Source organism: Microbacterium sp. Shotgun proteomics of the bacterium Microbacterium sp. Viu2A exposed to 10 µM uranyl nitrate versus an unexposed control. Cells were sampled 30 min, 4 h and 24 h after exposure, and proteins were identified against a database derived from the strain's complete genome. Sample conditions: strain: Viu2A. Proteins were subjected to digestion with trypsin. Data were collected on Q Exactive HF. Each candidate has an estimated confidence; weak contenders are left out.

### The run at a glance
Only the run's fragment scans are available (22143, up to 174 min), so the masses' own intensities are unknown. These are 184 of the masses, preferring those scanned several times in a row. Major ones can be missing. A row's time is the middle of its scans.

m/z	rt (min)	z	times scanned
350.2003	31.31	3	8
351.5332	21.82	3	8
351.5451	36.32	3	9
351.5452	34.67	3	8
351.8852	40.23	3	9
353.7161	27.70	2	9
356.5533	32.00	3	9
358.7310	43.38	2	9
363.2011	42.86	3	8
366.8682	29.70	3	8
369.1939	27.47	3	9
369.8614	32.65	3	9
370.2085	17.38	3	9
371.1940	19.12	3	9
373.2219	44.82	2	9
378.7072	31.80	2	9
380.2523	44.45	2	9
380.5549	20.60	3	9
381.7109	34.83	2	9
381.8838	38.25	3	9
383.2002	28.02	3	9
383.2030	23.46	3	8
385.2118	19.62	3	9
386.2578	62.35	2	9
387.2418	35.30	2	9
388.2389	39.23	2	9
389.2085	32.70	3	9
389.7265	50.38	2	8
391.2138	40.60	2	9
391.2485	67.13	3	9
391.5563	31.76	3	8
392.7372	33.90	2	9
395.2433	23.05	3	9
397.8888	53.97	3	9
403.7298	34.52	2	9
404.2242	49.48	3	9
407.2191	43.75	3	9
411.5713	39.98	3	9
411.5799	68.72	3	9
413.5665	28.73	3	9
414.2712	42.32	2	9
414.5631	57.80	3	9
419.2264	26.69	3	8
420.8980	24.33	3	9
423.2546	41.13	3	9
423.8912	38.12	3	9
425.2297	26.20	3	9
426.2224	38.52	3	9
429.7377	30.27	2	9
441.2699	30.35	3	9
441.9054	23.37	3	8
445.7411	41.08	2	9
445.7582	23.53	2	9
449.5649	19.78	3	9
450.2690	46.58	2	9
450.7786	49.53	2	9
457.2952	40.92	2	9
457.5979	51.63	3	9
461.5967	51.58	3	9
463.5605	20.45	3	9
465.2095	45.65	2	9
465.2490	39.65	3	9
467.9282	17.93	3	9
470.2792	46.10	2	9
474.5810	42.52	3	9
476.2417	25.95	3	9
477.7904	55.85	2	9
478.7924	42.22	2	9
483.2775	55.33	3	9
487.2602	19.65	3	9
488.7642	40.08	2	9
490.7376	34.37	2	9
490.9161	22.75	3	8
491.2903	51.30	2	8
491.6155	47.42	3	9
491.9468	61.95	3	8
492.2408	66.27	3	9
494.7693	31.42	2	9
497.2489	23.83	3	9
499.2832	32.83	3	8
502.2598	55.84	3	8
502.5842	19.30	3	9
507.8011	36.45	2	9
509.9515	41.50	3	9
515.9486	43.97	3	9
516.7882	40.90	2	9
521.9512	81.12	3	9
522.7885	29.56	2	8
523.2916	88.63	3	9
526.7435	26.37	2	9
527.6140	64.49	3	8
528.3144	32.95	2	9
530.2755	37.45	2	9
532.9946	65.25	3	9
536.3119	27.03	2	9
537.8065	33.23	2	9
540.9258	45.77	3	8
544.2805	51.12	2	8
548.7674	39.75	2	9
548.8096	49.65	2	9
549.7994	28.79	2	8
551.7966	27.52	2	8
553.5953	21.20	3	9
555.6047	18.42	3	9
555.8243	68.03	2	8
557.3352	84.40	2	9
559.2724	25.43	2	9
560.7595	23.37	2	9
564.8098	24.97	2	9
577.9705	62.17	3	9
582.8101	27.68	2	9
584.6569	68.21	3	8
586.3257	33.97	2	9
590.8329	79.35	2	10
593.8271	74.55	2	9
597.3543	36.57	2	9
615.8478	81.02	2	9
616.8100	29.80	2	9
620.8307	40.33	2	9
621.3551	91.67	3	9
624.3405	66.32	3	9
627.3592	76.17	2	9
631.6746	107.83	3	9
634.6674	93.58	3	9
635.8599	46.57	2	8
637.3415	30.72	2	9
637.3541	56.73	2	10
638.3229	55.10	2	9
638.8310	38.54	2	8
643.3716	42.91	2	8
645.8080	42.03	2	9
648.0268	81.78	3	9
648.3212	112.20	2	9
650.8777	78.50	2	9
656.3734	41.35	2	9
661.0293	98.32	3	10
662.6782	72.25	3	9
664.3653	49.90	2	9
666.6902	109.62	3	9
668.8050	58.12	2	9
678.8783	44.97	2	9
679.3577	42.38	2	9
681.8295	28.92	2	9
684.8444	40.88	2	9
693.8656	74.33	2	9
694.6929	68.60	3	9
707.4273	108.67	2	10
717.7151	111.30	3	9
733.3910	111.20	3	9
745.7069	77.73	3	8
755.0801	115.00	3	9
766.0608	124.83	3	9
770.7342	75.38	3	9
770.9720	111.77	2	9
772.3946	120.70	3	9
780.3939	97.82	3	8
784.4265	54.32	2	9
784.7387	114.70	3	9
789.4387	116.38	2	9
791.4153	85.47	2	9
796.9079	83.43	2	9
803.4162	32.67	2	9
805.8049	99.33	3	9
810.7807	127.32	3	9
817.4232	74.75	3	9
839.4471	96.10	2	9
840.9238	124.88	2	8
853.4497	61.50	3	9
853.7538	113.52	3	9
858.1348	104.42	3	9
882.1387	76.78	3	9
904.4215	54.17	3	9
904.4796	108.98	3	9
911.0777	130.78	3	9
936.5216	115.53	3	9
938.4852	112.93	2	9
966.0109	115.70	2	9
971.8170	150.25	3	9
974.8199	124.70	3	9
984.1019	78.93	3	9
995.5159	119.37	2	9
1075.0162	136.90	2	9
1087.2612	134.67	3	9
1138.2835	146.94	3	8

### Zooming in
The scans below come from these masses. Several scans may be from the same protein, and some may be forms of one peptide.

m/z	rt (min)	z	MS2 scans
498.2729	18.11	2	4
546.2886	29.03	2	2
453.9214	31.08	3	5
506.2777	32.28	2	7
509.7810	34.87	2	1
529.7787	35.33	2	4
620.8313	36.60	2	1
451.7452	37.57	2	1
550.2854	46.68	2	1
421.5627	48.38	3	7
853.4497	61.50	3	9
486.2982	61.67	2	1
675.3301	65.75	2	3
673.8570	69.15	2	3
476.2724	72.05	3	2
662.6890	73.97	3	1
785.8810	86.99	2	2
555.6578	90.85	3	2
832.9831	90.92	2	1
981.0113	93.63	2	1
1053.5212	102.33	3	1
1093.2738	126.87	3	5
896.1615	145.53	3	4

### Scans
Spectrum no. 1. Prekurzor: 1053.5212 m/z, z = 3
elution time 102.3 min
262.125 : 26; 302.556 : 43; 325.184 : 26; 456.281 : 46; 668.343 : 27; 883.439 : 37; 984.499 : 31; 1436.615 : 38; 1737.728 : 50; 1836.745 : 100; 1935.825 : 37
Fragment ions:
456.281,b5
668.343,y6
883.439,y8
984.499,y9
1436.615,y12
1737.728,y15
1836.745,y16
1935.825,y17
Proposed sequence: IALTGLQAENVLVVDADC(+57.02)EYTNTGEGLHR - fairly confident
From: a variant or close relative of Aminopeptidase N (pepN, A0AAD4A065, Microbacterium maritypicum)

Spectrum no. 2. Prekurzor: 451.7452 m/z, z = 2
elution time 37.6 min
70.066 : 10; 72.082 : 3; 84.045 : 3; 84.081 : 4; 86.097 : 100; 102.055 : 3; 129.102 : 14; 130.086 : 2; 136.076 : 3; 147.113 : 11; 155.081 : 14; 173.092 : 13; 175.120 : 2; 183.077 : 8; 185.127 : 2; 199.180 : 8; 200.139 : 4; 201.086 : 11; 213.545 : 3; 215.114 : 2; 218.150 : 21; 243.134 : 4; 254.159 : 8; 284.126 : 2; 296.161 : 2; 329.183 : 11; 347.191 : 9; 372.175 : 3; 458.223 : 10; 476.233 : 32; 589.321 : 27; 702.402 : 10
Fragment ions:
84.045,imm E-H2O
84.081,imm K-NH3
86.097,imm L/I
102.055,a1
129.102,y1-H2O
130.086,y1-NH3
147.113,y1
173.092,a2
183.077,b2-H2O
185.127,internal AL
200.139,y2-H2O
201.086,b2
218.150,y2
243.134,internal LE
296.161,b3-H2O
329.183,y3-H2O
347.191,y3
372.175,internal LEE
458.223,y4-H2O
476.233,y4
589.321,y5
702.402,y6
Proposed sequence: EALLEEAK - confident
From: DNA repair ATPase (MLI01_19190, A0A4Y4B9R2, Microbacterium maritypicum)

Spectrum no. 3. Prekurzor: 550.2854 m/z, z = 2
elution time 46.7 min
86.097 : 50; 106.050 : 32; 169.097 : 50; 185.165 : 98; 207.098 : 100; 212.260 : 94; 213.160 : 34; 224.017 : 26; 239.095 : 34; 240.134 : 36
Fragment ions:
86.097,imm L/I
106.050,y1
169.097,internal PA
185.165,a2
207.098,y2
213.160,b2
240.134,internal PAA
Proposed sequence: LVPAAPDTGATS - fairly confident
From: PH domain-containing protein (F6W70_08480, A0AAD3X4T3, Microbacterium maritypicum)

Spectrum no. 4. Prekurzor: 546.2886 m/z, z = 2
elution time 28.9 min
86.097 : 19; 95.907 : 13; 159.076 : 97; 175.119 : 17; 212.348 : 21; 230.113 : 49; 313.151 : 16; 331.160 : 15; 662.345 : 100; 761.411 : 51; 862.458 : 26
Fragment ions:
86.097,imm L/I
159.076,b2
175.119,y1
230.113,b3
313.151,b4-H2O
331.160,b4
662.345,y6
761.411,y7
862.458,y8
Proposed sequence: TGATVSEGLTR - confident
From: Aldehyde dehydrogenase family protein (PWF71_02955, A0AAJ5VCD5, Microbacterium maritypicum)

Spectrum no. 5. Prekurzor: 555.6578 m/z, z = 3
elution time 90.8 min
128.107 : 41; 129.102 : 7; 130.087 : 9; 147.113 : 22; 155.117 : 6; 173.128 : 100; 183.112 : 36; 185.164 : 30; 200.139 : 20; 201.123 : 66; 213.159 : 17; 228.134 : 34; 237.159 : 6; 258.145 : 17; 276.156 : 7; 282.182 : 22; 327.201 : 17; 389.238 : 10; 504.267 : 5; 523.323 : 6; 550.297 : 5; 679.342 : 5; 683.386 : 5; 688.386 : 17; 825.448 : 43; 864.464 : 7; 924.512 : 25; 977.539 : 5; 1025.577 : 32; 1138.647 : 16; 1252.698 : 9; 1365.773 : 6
Fragment ions:
129.102,y1-H2O
130.087,y1-NH3
147.113,y1
173.128,a2
183.112,b2-H2O
185.164,internal VL-CO
200.139,internal LN-CO
201.123,b2
213.159,internal VL
228.134,internal LN
258.145,y2-H2O
276.156,y2
282.182,b3-H2O
327.201,internal VLN
389.238,y3
504.267,y4
683.386,y12^2
688.386,y6
825.448,y7
924.512,y8
1025.577,y9
1138.647,y10
1252.698,y11
1365.773,y12
Proposed sequence: VTVLNLTVHAIDIEK - confident
From: Large ribosomal subunit protein uL3 (rplC, A0AAJ5V914, Microbacterium maritypicum)

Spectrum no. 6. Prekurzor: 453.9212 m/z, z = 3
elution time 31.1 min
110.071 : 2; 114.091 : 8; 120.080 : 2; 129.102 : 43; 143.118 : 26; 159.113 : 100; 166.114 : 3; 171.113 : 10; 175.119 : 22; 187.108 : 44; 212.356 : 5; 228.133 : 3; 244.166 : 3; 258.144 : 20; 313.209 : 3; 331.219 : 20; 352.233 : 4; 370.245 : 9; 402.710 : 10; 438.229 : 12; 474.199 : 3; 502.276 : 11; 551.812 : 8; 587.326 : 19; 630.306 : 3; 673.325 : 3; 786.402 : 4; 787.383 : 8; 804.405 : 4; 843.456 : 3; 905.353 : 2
Fragment ions:
120.080,imm F
143.118,internal VA-CO
159.113,a2
166.114,y2^2
171.113,internal VA
175.119,y1
187.108,b2
258.144,b3
313.209,y2-H2O
331.219,y2
370.245,internal AVKA
402.710,y7^2
438.229,y8^2
474.199,internal PGFGD
502.276,y9^2
551.812,y10^2
587.326,y11^2
786.402,y7-H2O
787.383,y7-NH3
804.405,y7
Proposed sequence: SVAVKAPGFGDRR - confident
From: Chaperonin GroEL (groL, A0ACD4B3T3, Microbacterium maritypicum)

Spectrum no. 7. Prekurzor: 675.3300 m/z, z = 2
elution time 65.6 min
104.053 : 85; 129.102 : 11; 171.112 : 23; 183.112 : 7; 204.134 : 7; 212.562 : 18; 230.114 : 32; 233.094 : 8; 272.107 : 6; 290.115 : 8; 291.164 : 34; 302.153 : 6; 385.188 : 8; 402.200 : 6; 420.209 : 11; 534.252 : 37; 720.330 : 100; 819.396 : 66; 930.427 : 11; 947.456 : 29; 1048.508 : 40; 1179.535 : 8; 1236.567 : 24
Fragment ions:
104.053,imm M
129.102,y1-H2O
171.112,b2
204.134,y2
230.114,internal TQ
233.094,internal MT
272.107,internal GMT-H2O
290.115,internal GMT
291.164,y3
302.153,b3
385.188,b4-H2O
402.200,y4-H2O
420.209,y4
534.252,y5
720.330,y6
819.396,y7
930.427,y8-NH3
947.456,y8
1048.508,y9
1179.535,y10
1236.567,y11
Proposed sequence: LGMTQVWNESGK - confident
From: Large ribosomal subunit protein uL3 (rplC, A0AAJ5V914, Microbacterium maritypicum)

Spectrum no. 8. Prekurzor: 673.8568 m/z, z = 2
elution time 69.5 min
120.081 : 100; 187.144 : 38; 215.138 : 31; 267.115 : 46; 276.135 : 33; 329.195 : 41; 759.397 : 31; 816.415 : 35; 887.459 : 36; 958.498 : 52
Fragment ions:
120.081,imm F
187.144,internal TL-CO
215.138,internal TL
276.135,b3
329.195,y3
759.397,y7
816.415,y8
887.459,y9
958.498,y10
Proposed sequence: GAFLAAGTLSEPGR - fairly confident
From: Probable cell division protein WhiA (whiA, A0A4Y4B8D2, Microbacterium maritypicum)

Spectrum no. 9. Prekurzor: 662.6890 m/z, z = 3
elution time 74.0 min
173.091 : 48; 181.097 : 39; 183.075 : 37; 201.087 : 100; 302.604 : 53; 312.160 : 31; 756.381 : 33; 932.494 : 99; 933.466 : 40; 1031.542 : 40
Fragment ions:
173.091,a2
183.075,b2-H2O
201.087,b2
756.381,b7
932.494,y8
1031.542,y9
Proposed sequence: EALLEEAKAVADESNIKR - tentative
From: DNA repair ATPase (MLI01_19190, A0A4Y4B9R2, Microbacterium maritypicum), if the peptide is right

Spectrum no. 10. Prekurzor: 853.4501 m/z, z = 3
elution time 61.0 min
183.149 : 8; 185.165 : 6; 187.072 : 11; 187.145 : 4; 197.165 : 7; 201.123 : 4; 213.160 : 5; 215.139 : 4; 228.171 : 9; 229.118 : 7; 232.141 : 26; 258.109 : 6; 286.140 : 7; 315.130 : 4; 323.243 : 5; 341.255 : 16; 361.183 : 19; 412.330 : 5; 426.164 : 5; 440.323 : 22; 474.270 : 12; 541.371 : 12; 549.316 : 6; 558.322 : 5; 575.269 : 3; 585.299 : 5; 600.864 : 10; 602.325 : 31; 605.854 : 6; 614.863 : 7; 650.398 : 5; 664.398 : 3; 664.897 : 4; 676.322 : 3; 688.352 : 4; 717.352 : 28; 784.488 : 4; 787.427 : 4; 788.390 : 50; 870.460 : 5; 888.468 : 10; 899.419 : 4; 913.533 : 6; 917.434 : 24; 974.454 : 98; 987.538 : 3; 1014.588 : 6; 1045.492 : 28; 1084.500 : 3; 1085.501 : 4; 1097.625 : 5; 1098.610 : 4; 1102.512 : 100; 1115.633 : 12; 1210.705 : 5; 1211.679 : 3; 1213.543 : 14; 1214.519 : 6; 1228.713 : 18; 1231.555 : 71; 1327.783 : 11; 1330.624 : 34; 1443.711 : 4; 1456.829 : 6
Fragment ions:
185.165,internal VI-CO
187.072,internal EG
187.145,internal TI-CO
201.123,internal VT
213.160,internal VI
215.139,internal TI
228.171,b2
229.118,internal VE
232.141,y2
258.109,internal EGA
286.140,internal VEG
315.130,internal ADQ
323.243,b3-H2O
341.255,b3
361.183,y3
412.330,a4
440.323,b4
474.270,y4
541.371,b5
549.316,b10-H2O^2
558.322,b10^2
585.299,y5-NH3
602.325,y5
605.854,b11-H2O^2
614.863,b11^2
664.398,b12^2
664.897,b12^2+i
717.352,y6
784.488,b7
788.390,y7
899.419,y8-H2O
913.533,b8
917.434,y8
974.454,y9
1014.588,b9
1045.492,y10
1084.500,y11-H2O
1085.501,y11-H2O+i
1097.625,b10-H2O
1098.610,b10-NH3
1102.512,y11
1115.633,b10
1210.705,b11-H2O
1211.679,b11-NH3
1213.543,y12-H2O
1214.519,y12-NH3
1228.713,b11
1231.555,y12
1327.783,b12
1330.624,y13
1443.711,y14
1456.829,b13
Proposed sequence: KVIVTKDETTIVEGAGEADQIEGR - confident
From: Chaperonin GroEL (groL, A0ACD4B3T3, Microbacterium maritypicum)

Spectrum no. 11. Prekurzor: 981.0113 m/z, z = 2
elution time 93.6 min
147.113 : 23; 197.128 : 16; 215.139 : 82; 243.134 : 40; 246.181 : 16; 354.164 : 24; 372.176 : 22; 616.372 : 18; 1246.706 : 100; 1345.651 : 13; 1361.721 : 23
Fragment ions:
147.113,y1
215.139,a2
243.134,b2
246.181,y2
354.164,b3-H2O
372.176,b3
616.372,y6
1246.706,y11
1345.651,b11
1361.721,y12
Proposed sequence: EIELDDPYEKIGAELVK - fairly confident
From: Chaperonin GroEL (groL, A0ACD4B3T3, Microbacterium maritypicum)

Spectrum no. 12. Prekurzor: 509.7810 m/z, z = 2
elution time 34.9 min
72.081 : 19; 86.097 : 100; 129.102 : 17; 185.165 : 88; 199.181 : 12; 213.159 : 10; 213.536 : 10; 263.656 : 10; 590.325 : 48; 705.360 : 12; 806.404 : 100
Fragment ions:
72.081,imm V
86.097,imm L/I
185.165,a2
213.159,b2
590.325,y6
705.360,y7
806.404,y8
Proposed sequence: VITDGSLGTR - fairly confident
From: Amidohydrolase family protein (F6W70_07970, A0AAD3X5D4, Microbacterium maritypicum)

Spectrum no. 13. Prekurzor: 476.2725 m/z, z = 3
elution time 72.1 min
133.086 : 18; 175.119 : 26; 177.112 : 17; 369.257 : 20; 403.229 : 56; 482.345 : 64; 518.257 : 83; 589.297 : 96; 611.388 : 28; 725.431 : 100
Fragment ions:
175.119,y1
369.257,b3
403.229,y3
482.345,b4
518.257,y4
589.297,y5
611.388,b5
725.431,b6
Proposed sequence: RLVLENLADVER - confident
From: Aminopeptidase N (pepN, A0AAD4A065, Microbacterium maritypicum)

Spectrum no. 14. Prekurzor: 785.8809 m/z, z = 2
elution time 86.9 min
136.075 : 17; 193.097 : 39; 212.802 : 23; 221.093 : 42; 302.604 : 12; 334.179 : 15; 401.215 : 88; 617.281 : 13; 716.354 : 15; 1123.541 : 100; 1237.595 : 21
Fragment ions:
136.075,imm Y
193.097,a2
221.093,b2
334.179,b3
401.215,y3
617.281,y5
716.354,y6
1123.541,y9
1237.595,y10
Proposed sequence: GYINPYFVTDPER - tentative; GYLNPYFVTDPER - tentative
Leucine and isoleucine cannot be told apart here.
From: Chaperonin GroEL (groL, A0ACD4B3T3, Microbacterium maritypicum)

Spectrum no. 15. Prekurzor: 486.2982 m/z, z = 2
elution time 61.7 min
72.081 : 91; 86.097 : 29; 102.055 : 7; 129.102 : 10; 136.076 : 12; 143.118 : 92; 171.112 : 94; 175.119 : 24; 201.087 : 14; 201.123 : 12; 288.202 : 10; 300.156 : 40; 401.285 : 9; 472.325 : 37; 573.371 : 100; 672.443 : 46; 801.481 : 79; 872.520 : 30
Fragment ions:
72.081,imm V
86.097,imm L/I
102.055,imm E
143.118,a2
171.112,b2
175.119,y1
201.087,internal AE
201.123,internal VT
288.202,y2
300.156,b3
401.285,y3
472.325,y4
573.371,y5
672.443,y6
801.481,y7
872.520,y8
Proposed sequence: VAEVTAILR - confident
From: Probable cell division protein WhiA (whiA, A0A4Y4B8D2, Microbacterium maritypicum)

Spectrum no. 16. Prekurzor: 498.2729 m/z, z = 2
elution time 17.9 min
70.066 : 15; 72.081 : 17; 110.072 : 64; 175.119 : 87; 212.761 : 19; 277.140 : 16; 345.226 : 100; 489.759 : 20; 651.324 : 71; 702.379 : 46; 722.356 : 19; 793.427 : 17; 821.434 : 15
Fragment ions:
72.081,imm V
110.072,imm H
175.119,y1
277.140,b2-NH3
345.226,y3
489.759,precursor-NH3^2
651.324,b5
702.379,y6
722.356,b6
821.434,b7
Proposed sequence: HRIEDAVR - confident
From: Chaperonin GroEL (groL, A0ACD4B3T3, Microbacterium maritypicum)

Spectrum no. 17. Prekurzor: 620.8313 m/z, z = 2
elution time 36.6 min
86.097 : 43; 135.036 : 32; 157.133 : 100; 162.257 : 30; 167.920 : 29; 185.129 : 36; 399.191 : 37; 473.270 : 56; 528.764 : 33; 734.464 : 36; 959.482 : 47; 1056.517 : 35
Fragment ions:
86.097,imm L/I
157.133,a2
185.129,b2
473.270,y5
528.764,y11^2
959.482,y10
1056.517,y11
Proposed sequence: ALPSDVNAPKSAA - fairly confident
From: Large ribosomal subunit protein bL20 (rplT, A0A4Y4B6B8, Microbacterium maritypicum)

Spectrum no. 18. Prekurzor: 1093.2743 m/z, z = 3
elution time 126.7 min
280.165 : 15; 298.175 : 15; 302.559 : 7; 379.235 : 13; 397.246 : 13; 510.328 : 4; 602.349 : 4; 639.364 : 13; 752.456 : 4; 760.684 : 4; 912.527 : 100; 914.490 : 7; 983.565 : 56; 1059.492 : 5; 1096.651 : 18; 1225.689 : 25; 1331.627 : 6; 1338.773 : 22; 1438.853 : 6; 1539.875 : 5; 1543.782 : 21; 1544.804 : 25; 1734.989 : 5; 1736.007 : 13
Fragment ions:
280.165,internal PVT-H2O
298.175,internal PVT
397.246,internal VPVT
510.328,internal PVTVI
912.527,y8
983.565,y9
1059.492,b9
1096.651,y10
1225.689,y11
1331.627,b12
1338.773,y12
1543.782,b14
1734.989,y16
Proposed sequence: LGMTQVWNESGKLVPVTVIELAPNVVTQVR - fairly confident
From: Large ribosomal subunit protein uL3 (rplC, A0AAJ5V914, Microbacterium maritypicum)

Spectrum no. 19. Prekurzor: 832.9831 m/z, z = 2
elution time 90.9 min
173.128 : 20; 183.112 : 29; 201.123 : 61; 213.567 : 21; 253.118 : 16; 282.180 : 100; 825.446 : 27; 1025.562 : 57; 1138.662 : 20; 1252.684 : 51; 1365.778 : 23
Same neutral mass as scan 5, in a different charge state and at about the same time. Recurring here: scan 5's b2, y7, y9, y10, y11 and y12.
Fragment ions:
173.128,a2
183.112,b2-H2O
201.123,b2
282.180,b3-H2O
825.446,y7
1025.562,y9
1138.662,y10
1252.684,y11
1365.778,y12
Proposed sequence: VTVLNLTVHAIDIEK - fairly confident
From: Large ribosomal subunit protein uL3 (rplC, A0AAJ5V914, Microbacterium maritypicum)

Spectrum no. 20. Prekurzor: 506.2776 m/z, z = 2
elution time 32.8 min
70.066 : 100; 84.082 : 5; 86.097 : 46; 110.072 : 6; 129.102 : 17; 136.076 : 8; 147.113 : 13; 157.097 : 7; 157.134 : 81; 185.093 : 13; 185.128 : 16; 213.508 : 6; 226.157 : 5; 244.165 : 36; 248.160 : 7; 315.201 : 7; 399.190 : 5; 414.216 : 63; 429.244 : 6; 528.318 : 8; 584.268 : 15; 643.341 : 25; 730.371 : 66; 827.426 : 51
Relative to scan 17, this peptide measures about 229.11 Da lighter. Recurring here: scan 17's b2. Moved by the same mass, divided by the ion's charge: that scan's y5 to 244.165 (y2 here), y10 to 730.371 (y7 here), y11 to 827.426 (y8 here), y11^2 to 414.216 (y8^2 here).
Fragment ions:
70.066,imm P
84.082,imm K-NH3
86.097,imm L/I
129.102,y1-H2O
147.113,y1
157.097,internal PS-CO
157.134,a2
185.093,internal PS
185.128,b2
244.165,y2
315.201,y3
399.190,internal PSDV
414.216,y8^2
429.244,y4
528.318,y5
584.268,internal PSDVNA
643.341,y6
730.371,y7
827.426,y8
Proposed sequence: ALPSDVNAPK - confident
From: Large ribosomal subunit protein bL20 (rplT, A0A4Y4B6B8, Microbacterium maritypicum)

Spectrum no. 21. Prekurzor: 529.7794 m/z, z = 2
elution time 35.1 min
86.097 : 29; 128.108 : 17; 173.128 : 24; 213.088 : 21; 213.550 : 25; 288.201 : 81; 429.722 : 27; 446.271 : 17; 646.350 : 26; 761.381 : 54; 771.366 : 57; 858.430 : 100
Fragment ions:
86.097,imm L/I
173.128,a2
213.088,internal PD
429.722,y8^2
446.271,y4
646.350,y6
761.381,y7
858.430,y8
Proposed sequence: VTPDAEALSR - fairly confident
From: O-succinylbenzoate synthase (NMQ05_03795, A0ACD4B8Q7, Microbacterium maritypicum)

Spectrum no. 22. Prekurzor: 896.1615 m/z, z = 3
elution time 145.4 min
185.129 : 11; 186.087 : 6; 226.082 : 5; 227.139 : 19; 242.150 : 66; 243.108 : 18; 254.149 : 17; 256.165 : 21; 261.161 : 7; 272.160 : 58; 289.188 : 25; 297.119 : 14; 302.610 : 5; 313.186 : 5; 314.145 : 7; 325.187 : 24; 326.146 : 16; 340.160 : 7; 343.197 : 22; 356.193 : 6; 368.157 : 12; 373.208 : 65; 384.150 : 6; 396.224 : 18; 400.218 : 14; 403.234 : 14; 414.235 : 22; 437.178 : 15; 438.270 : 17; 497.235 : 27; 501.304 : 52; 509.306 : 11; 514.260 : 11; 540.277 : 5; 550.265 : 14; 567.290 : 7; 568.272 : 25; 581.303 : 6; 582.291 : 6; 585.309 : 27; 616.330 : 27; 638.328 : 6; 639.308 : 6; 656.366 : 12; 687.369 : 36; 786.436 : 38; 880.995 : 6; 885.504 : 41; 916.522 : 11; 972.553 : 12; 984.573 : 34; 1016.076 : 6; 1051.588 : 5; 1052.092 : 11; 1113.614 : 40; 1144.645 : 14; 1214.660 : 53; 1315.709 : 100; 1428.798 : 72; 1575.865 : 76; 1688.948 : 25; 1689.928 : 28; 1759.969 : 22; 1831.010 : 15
Fragment ions:
185.129,internal AL
186.087,internal NA
242.150,y4-H2O^2
243.108,internal QN
254.149,b3-H2O
256.165,internal IAA
261.161,internal LF
272.160,b3
313.186,internal ALQ
314.145,internal QNA
343.197,internal AASI
356.193,internal LQN
373.208,y3
400.218,b4
403.234,internal AALF
414.235,internal VADK
497.235,b5-NH3
501.304,y4
514.260,b5
567.290,b6-H2O
568.272,b6-NH3
616.330,y5
638.328,b7-H2O
639.308,b7-NH3
687.369,y6
786.436,y7
885.504,y8
972.553,y18^2
984.573,y9
1016.076,y19^2
1051.588,y20^2
1052.092,y20^2+i
1113.614,y10
1214.660,y11
1315.709,y12
1428.798,y13
1575.865,y14
1688.948,y15
1759.969,y16
1831.010,y17
Proposed sequence: SALQNAASIAALFLTTEVVVADKPEK - confident
From: Chaperonin GroEL (groL, A0ACD4B3T3, Microbacterium maritypicum)

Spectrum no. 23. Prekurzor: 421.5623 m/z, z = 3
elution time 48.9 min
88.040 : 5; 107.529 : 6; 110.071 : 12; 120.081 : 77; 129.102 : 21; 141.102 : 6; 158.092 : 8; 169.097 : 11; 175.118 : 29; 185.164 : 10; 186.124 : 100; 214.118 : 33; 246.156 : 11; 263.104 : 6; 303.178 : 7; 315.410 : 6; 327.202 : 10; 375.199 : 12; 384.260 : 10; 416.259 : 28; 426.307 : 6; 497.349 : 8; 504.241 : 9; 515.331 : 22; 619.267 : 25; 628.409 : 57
Fragment ions:
88.040,imm D
120.081,imm F
158.092,y1-NH3
175.118,y1
246.156,y2
375.199,y3
426.307,b4
497.349,b5
504.241,y4
619.267,y5
Proposed sequence: AKIIAFDEEAR - confident
From: Chaperonin GroEL (groL, A0ACD4B3T3, Microbacterium maritypicum)

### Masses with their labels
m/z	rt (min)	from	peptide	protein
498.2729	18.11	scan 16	HRIEDAVR	groL
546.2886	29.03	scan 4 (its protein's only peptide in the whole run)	TGATVSEGLTR	Aldehyde dehydrogenase family protein (A0AAJ5VCD5) (rests on one peptide)
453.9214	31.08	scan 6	SVAVKAPGFGDRR	groL
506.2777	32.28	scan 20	ALPSDVNAPK	rplT
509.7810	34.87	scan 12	VITDGSLGTR	Amidohydrolase family protein (A0AAD3X5D4)
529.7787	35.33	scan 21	VTPDAEALSR	O-succinylbenzoate synthase (A0ACD4B8Q7)
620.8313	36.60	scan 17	ALPSDVNAPKSAA	rplT
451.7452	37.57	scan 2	EALLEEAK	DNA repair ATPase (A0A4Y4B9R2)
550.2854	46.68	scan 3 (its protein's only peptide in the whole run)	LVPAAPDTGATS	PH domain-containing protein (A0AAD3X4T3) (rests on one peptide)
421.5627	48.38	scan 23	AKIIAFDEEAR	groL
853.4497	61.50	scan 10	KVIVTKDETTIVEGAGEADQIEGR	groL
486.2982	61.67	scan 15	VAEVTAILR	whiA
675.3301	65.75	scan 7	LGMTQVWNESGK	rplC
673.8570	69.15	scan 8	GAFLAAGTLSEPGR	whiA
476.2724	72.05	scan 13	RLVLENLADVER	pepN
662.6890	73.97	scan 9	EALLEEAKAVADESNIKR (uncertain)	DNA repair ATPase (A0A4Y4B9R2), if the peptide is right
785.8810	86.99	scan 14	GYINPYFVTDPER (I or L uncertain)	groL
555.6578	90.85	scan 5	VTVLNLTVHAIDIEK	rplC
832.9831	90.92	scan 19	VTVLNLTVHAIDIEK	rplC
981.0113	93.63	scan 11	EIELDDPYEKIGAELVK	groL
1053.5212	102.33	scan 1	IALTGLQAENVLVVDADC(+57.02)EYTNTGEGLHR	a variant or close relative of pepN
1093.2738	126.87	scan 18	LGMTQVWNESGKLVPVTVIELAPNVVTQVR	rplC
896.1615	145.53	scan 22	SALQNAASIAALFLTTEVVVADKPEK	groL

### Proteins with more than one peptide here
- Scans 1 and 13: 2 peptides of Aminopeptidase N (pepN, A0AAD4A065, Microbacterium maritypicum) or of its close relatives.
- Scans 5, 7, 18 and 19: 3 peptides of Large ribosomal subunit protein uL3 (rplC, A0AAJ5V914, Microbacterium maritypicum). These scans cover residues 17-46 and 179-193 of its 219 residues.
- Scans 6, 10, 11, 14, 16, 22 and 23: 7 peptides of Chaperonin GroEL (groL, A0ACD4B3T3, Microbacterium maritypicum). These scans cover residues 2-12, 58-74, 196-208, 271-283, 320-343, 392-399 and 500-525 of its 539 residues.
- Scans 8 and 15: 2 peptides of Probable cell division protein WhiA (whiA, A0A4Y4B8D2, Microbacterium maritypicum). These scans cover residues 23-31 and 132-145 of its 325 residues.
- Scans 17 and 20: 2 peptides of Large ribosomal subunit protein bL20 (rplT, A0A4Y4B6B8, Microbacterium maritypicum). These scans cover residues 116-128 of its 128 residues.